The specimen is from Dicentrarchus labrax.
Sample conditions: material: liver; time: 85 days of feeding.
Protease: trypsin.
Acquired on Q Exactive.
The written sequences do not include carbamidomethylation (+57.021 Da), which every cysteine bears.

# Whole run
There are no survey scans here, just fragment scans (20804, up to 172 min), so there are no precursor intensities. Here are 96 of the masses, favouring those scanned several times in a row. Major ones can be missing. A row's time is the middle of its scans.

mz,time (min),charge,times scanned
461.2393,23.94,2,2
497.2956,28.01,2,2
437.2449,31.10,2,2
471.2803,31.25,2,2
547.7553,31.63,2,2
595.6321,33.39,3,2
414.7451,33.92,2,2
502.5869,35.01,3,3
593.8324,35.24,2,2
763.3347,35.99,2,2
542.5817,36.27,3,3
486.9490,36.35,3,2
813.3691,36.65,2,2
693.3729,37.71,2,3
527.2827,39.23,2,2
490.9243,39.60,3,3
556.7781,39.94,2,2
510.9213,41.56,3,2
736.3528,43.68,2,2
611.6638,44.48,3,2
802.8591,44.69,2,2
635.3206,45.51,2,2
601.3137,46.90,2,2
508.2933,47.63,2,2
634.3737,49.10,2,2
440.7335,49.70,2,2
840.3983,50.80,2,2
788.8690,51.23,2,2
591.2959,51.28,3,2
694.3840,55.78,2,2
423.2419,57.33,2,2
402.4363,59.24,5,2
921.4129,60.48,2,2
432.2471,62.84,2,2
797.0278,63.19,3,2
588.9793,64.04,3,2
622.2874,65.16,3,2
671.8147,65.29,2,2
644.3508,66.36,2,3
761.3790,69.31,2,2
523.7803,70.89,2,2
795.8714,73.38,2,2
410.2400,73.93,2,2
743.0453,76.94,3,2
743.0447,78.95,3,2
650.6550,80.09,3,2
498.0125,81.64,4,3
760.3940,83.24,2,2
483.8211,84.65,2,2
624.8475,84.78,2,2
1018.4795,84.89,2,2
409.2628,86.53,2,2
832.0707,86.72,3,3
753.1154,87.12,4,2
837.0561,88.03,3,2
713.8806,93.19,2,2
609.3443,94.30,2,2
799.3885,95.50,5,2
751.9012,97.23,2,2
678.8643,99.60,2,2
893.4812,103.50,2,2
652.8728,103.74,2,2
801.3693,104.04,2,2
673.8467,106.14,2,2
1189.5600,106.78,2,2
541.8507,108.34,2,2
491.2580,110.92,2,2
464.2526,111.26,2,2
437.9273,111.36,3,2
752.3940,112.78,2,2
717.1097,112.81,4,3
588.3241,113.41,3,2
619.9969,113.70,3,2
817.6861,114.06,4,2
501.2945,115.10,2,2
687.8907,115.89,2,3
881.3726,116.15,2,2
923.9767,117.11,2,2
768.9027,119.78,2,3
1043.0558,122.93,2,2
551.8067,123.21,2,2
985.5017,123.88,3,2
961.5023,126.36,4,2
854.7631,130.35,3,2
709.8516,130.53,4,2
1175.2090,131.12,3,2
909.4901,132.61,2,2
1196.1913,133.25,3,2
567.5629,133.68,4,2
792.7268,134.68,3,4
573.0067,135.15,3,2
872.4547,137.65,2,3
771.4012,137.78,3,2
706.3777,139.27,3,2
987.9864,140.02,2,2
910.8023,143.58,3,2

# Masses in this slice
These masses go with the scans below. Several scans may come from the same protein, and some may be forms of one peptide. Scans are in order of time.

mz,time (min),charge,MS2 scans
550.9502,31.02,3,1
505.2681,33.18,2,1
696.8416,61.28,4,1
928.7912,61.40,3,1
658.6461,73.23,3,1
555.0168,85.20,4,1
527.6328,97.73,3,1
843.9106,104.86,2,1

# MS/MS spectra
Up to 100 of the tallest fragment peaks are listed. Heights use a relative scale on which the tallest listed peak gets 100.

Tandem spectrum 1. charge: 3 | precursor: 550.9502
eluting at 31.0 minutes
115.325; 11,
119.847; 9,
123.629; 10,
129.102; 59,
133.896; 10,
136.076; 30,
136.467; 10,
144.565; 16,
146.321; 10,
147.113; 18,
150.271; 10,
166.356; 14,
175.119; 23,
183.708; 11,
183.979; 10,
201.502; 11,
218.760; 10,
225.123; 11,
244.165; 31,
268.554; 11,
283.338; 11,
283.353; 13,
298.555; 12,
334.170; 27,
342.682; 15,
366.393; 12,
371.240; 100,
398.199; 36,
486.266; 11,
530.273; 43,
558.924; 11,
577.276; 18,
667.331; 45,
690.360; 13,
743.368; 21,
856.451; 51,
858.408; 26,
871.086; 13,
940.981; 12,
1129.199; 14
Fragment ions: 175.119 -> y1 | 334.170 -> b5^2 | 371.240 -> y3 | 398.199 -> b6^2 | 486.266 -> y4 | 530.273 -> b4 | 667.331 -> b5 | 743.368 -> y6 | 856.451 -> y7
Ranked matches:
1) RFPEHQLQEDPVR: high

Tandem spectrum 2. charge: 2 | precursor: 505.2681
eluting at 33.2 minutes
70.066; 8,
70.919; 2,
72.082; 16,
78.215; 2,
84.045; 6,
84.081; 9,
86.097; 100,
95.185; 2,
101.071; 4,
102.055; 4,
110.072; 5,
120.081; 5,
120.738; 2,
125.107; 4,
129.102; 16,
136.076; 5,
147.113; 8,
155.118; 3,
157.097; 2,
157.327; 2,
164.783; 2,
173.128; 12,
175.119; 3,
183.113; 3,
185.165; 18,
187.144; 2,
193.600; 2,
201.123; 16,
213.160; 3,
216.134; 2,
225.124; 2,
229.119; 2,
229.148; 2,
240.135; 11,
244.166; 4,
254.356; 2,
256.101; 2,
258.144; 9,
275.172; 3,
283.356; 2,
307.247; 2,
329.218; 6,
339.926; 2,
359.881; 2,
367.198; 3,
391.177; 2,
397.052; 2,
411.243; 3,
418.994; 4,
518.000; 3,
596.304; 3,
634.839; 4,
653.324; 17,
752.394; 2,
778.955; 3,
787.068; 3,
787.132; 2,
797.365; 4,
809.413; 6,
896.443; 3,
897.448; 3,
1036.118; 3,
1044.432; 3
Fragment ions: 72.082 -> V immonium | 84.045 -> Q-NH3 immonium | 84.081 -> K-NH3 immonium | 86.097 -> L/I immonium | 101.071 -> Q immonium | 120.081 -> F immonium | 129.102 -> y1-H2O | 147.113 -> y1 | 157.097 -> internal GV | 173.128 -> a2 | 183.113 -> b2-H2O | 201.123 -> b2 | 240.135 -> b3-H2O | 258.144 -> b3 | 275.172 -> y2 | 596.304 -> y5 | 653.324 -> y6 | 752.394 -> y7 | 809.413 -> y8 | 896.443 -> y9 | 897.448 -> y9 iso1
Ranked matches:
1) LSGVGSSFQK: high

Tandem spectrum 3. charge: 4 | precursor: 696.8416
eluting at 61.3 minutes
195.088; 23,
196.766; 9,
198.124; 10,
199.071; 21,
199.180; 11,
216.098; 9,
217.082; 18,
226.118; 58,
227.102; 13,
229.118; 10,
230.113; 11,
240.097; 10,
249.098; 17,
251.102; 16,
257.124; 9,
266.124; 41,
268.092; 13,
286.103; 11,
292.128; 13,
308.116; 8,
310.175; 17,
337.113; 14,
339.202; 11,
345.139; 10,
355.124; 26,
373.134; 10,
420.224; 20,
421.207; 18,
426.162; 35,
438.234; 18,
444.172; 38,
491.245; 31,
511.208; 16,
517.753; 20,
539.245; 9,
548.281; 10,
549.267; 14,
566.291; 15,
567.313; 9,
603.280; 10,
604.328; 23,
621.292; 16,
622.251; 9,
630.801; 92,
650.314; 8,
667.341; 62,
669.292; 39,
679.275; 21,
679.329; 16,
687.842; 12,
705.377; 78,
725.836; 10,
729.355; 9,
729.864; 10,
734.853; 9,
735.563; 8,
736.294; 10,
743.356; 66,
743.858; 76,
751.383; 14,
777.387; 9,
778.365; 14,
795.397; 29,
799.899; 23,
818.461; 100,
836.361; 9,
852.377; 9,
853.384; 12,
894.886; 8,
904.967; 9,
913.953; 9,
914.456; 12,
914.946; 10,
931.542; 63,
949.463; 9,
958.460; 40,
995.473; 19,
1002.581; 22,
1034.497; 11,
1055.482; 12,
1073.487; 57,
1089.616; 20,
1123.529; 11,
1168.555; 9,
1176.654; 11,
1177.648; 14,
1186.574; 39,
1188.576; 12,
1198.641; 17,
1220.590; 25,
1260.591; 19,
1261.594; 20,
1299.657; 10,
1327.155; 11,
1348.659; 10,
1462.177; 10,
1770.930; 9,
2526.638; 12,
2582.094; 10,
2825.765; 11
Fragment ions: 249.098 -> b2-NH3 | 266.124 -> b2 | 310.175 -> y2 | 339.202 -> internal PQI | 345.139 -> internal QSE | 420.224 -> y3-H2O | 421.207 -> y3-NH3 | 438.234 -> y3 | 517.753 -> b9^2 | 548.281 -> y4-H2O | 549.267 -> y4-NH3 | 566.291 -> y4 | 567.313 -> internal PQILD | 630.801 -> b11^2 | 650.314 -> y5-NH3 | 667.341 -> y5 | 679.329 -> b12^2 | 743.356 -> b13^2 | 743.858 -> b13^2 iso1 | 751.383 -> b6 | 777.387 -> y6-H2O | 778.365 -> y6-NH3 | 795.397 -> y6 | 799.899 -> b14^2 | 913.953 -> b16^2 | 914.456 -> b16^2 iso1 | 958.460 -> y7 | 1034.497 -> b9 | 1055.482 -> y8-H2O | 1073.487 -> y8 | 1168.555 -> y9-H2O | 1186.574 -> y9 | 1260.591 -> b11 | 1261.594 -> b11 iso1 | 1299.657 -> y10
Ranked matches:
1) HQSEIRPGEPEPQILDYQTQQYK: fairly high

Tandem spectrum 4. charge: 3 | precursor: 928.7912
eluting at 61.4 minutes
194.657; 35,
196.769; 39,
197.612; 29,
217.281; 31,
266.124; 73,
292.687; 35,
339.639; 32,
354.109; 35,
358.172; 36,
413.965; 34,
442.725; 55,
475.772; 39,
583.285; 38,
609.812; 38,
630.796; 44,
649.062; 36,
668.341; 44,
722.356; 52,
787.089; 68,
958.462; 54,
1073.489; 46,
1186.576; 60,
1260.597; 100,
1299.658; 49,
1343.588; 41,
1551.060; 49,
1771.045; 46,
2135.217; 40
Same neutral mass as scan 3, in a different charge state and at about the same time. Shared peaks include that scan's b2, b11, b11^2, y7, y8, y9 and y10.
Fragment ions: 266.124 -> b2 | 358.172 -> internal QTQ | 630.796 -> b11^2 | 958.462 -> y7 | 1073.489 -> y8 | 1186.576 -> y9 | 1260.597 -> b11 | 1299.658 -> y10
Ranked matches:
1) HQSEIRPGEPEPQILDYQTQQYK: fairly high

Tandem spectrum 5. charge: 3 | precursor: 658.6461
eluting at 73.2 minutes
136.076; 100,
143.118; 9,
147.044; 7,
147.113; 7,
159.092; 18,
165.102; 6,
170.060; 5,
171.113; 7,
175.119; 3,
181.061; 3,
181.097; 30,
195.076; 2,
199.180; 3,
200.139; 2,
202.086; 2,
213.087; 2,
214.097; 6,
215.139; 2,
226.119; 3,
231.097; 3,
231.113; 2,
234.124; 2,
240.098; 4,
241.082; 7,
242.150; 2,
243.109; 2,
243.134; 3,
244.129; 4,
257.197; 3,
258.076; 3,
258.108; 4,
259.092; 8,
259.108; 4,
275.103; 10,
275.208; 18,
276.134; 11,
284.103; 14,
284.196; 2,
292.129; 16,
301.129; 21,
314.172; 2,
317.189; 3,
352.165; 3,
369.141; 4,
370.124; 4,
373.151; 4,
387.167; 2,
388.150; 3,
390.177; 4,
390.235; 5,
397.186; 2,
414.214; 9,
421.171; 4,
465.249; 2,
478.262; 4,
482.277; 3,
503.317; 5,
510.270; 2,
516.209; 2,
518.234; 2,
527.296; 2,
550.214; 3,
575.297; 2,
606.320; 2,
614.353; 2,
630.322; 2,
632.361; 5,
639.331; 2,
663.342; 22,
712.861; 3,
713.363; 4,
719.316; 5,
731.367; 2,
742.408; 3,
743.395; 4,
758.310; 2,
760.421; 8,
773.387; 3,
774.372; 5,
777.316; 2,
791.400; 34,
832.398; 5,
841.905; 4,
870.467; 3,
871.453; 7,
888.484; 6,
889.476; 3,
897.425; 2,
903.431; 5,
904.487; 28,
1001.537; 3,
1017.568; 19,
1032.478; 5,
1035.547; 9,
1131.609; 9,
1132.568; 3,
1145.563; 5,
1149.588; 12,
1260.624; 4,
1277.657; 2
Fragment ions: 136.076 -> Y immonium | 147.113 -> y1 | 257.197 -> y2-H2O | 275.103 -> b2-NH3 | 275.208 -> y2 | 292.129 -> b2 | 390.177 -> internal FQN | 390.235 -> y3 | 421.171 -> b3 | 503.317 -> y4 | 518.234 -> internal QNFQ | 550.214 -> b4 | 575.297 -> y9^2 | 614.353 -> y5-H2O | 630.322 -> y10-H2O^2 | 632.361 -> y5 | 639.331 -> y10^2 | 712.861 -> y11^2 | 713.363 -> y11^2 iso1 | 742.408 -> y6-H2O | 743.395 -> y6-NH3 | 760.421 -> y6 | 841.905 -> y13^2 | 870.467 -> y7-H2O | 871.453 -> y7-NH3 | 888.484 -> y7 | 897.425 -> y14-NH3^2 | 1035.547 -> y8 | 1132.568 -> y9-NH3 | 1149.588 -> y9 | 1260.624 -> y10-NH3 | 1277.657 -> y10
Ranked matches:
1) YQEEFQNFQQELDKK: high

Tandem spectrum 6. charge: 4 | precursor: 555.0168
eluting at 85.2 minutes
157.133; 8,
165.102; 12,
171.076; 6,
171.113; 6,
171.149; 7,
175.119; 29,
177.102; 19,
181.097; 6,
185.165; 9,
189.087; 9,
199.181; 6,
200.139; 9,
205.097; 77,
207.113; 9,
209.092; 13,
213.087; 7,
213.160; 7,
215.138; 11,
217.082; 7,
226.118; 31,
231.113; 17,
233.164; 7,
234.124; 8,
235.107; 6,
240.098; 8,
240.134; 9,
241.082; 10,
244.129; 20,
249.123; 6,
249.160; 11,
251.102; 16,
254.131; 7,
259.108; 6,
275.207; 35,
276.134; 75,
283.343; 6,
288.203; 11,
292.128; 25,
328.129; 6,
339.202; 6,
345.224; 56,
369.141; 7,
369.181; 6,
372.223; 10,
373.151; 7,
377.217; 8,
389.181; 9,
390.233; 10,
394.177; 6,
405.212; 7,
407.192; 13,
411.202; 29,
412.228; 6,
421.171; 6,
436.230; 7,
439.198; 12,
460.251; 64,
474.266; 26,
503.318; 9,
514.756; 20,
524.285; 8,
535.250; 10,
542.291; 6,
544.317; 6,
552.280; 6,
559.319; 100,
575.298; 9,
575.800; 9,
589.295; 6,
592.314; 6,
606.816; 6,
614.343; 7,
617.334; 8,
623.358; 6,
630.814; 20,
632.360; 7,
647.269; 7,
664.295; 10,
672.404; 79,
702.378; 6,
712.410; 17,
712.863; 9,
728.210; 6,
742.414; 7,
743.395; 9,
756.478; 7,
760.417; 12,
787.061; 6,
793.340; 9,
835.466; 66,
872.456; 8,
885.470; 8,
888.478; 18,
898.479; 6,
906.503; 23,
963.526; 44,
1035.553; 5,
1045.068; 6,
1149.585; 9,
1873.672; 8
Relative to scan 5, the neutral mass is about 243.12 Da heavier. The peaks in common include scan 5's y4, y5, y6, y7, y8, y9, y9^2 and y11^2. Moved by the same mass: scan 5's b2 to 535.250 (b4 here), b3 to 664.295 (b5 here), b4 to 793.340 (b6 here).
Fragment ions: 226.118 -> b2-H2O | 244.129 -> b2 | 275.207 -> y2 | 372.223 -> y3-H2O | 389.181 -> b3-H2O | 390.233 -> y3 | 407.192 -> b3 | 436.230 -> y7-NH3^2 | 503.318 -> y4 | 535.250 -> b4 | 575.298 -> y9^2 | 575.800 -> y9^2 iso1 | 630.814 -> y10-NH3^2 | 632.360 -> y5 | 647.269 -> b5-NH3 | 664.295 -> b5 | 712.863 -> y11^2 | 742.414 -> y6-H2O | 743.395 -> y6-NH3 | 760.417 -> y6 | 793.340 -> b6 | 888.478 -> y7 | 1035.553 -> y8 | 1149.585 -> y9
Ranked matches:
1) DKYQEEFQNFQQELDKK: high

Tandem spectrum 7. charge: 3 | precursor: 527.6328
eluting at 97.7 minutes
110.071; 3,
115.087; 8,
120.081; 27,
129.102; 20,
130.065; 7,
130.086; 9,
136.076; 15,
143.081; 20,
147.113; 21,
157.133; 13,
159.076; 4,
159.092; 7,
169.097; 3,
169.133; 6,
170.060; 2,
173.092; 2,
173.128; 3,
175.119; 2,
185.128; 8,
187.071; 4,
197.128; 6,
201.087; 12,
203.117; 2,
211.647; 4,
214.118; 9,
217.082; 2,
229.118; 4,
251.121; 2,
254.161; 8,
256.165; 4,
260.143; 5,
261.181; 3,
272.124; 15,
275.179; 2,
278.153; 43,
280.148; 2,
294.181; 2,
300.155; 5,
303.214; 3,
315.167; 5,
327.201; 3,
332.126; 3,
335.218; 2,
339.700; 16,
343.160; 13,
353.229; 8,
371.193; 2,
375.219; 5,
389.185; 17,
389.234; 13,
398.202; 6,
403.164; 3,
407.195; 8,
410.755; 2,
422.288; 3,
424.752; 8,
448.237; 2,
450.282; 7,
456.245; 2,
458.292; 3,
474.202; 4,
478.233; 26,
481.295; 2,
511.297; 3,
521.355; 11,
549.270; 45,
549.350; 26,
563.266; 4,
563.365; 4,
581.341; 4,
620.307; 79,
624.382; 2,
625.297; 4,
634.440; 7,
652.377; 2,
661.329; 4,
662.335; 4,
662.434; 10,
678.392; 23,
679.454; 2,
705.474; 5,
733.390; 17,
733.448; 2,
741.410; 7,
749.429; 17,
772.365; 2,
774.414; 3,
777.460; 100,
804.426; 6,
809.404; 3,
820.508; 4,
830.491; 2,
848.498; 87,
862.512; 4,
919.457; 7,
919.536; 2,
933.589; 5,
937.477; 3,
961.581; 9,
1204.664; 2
Fragment ions: 115.087 -> internal AA-CO | 129.102 -> y1-H2O | 130.086 -> y1-NH3 | 143.081 -> internal AA | 147.113 -> y1 | 157.133 -> internal AL-CO | 159.076 -> internal DA-CO | 169.133 -> a2 | 173.092 -> internal AE-CO | 185.128 -> internal AL | 187.071 -> internal DA | 197.128 -> b2 | 201.087 -> internal AE | 214.118 -> internal AAA | 229.118 -> internal LD | 254.161 -> internal PR | 256.165 -> internal ALA | 260.143 -> y2-H2O | 272.124 -> internal AAE | 275.179 -> b5^2 | 278.153 -> y2 | 300.155 -> internal LDA | 327.201 -> internal ALAA | 332.126 -> internal AEM | 335.218 -> b3-H2O | 343.160 -> internal AAAE | 353.229 -> b3 | 371.193 -> internal DALA | 389.185 -> y3-H2O | 389.234 -> b7^2 | 403.164 -> internal AAEM | 407.195 -> y3 | 422.288 -> a4 | 424.752 -> b8^2 | 450.282 -> b4 | 478.233 -> y4 | 481.295 -> b9^2 | 521.355 -> a5 | 549.270 -> y5 | 549.350 -> b5 | 563.365 -> internal PRPVL | 620.307 -> y6 | 634.440 -> a6 | 652.377 -> b13^2 | 662.434 -> b6 | 678.392 -> internal PRPVLD | 733.390 -> y7 | 741.410 -> y14^2 | 777.460 -> b7 | 804.426 -> y8 | 820.508 -> a8 | 830.491 -> b8-H2O | 848.498 -> b8 | 919.457 -> y9 | 933.589 -> a9 | 961.581 -> b9
Ranked matches:
1) VPRPVLDALAAAEMK: high

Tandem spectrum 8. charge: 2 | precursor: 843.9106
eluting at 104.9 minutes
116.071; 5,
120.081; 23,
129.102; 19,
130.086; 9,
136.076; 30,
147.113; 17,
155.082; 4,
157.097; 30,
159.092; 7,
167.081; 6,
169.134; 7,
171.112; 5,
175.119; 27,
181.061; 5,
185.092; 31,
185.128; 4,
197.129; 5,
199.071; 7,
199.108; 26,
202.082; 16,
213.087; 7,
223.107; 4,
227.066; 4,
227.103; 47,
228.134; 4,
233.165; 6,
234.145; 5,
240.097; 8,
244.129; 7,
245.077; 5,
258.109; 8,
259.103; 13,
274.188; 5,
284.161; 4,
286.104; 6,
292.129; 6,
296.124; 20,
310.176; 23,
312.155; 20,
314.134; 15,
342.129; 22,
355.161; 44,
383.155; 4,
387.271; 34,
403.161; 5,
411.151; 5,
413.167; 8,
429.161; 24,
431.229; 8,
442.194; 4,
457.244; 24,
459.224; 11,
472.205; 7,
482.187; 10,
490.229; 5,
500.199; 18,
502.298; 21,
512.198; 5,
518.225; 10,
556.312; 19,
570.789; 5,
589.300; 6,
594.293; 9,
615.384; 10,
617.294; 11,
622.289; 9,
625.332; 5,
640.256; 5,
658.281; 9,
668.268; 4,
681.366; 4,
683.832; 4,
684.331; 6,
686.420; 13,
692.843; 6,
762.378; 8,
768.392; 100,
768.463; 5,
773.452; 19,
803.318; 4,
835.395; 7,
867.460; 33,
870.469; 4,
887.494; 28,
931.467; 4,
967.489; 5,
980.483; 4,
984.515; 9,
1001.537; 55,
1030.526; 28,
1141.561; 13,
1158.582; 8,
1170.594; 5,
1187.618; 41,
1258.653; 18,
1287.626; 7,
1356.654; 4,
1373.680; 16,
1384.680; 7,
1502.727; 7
Fragment ions: 157.097 -> a2 | 159.092 -> W immonium | 167.081 -> b2-H2O | 175.119 -> y1 | 185.092 -> b2 | 274.188 -> y2 | 296.124 -> b3-H2O | 314.134 -> b3 | 342.129 -> internal PED | 387.271 -> y3 | 411.151 -> b4-H2O | 413.167 -> internal PEDA | 429.161 -> b4 | 472.205 -> a5 | 482.187 -> b5-H2O | 500.199 -> b5 | 502.298 -> y4 | 615.384 -> y5 | 668.268 -> b6-H2O | 686.420 -> y6 | 773.452 -> y7 | 835.395 -> p-NH3^2 | 870.469 -> y8-NH3 | 887.494 -> y8 | 984.515 -> y9-NH3 | 1001.537 -> y9 | 1170.594 -> y10-NH3 | 1187.618 -> y10 | 1258.653 -> y11 | 1356.654 -> y12-NH3 | 1373.680 -> y12 | 1502.727 -> y13
Ranked matches:
1) SPEDAWNNSAIDLVR: high

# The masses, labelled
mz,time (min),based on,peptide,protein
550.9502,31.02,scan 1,RFPEHQLQEDPVR,hyou1
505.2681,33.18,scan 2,LSGVGSSFQK,hyou1
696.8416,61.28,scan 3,HQSEIRPGEPEPQILDYQTQQYK,acox1
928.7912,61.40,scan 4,HQSEIRPGEPEPQILDYQTQQYK,acox1
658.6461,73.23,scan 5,YQEEFQNFQQELDKK,lman1
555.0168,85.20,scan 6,DKYQEEFQNFQQELDKK,lman1
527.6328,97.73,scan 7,VPRPVLDALAAAEMK,hyou1
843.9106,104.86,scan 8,SPEDAWNNSAIDLVR,acox1

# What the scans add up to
- Scans 1, 2 and 7: 3 peptides of Hypoxia up-regulated protein 1 (hyou1, A0A8C4DSY5). These scans cover residues 112-124, 350-364 and 511-520 of its 986 residues.
- Scans 3, 4 and 8: 2 peptides of Acyl-coenzyme A oxidase (acox1, A0A8C4HYT9). These scans cover residues 310-332 and 513-527 of its 663 residues.
- Scans 5 and 6: 2 peptides of Lectin, mannose-binding, 1 (lman1, A0A8C4H2J1). These scans cover residues 283-299 of its 527 residues.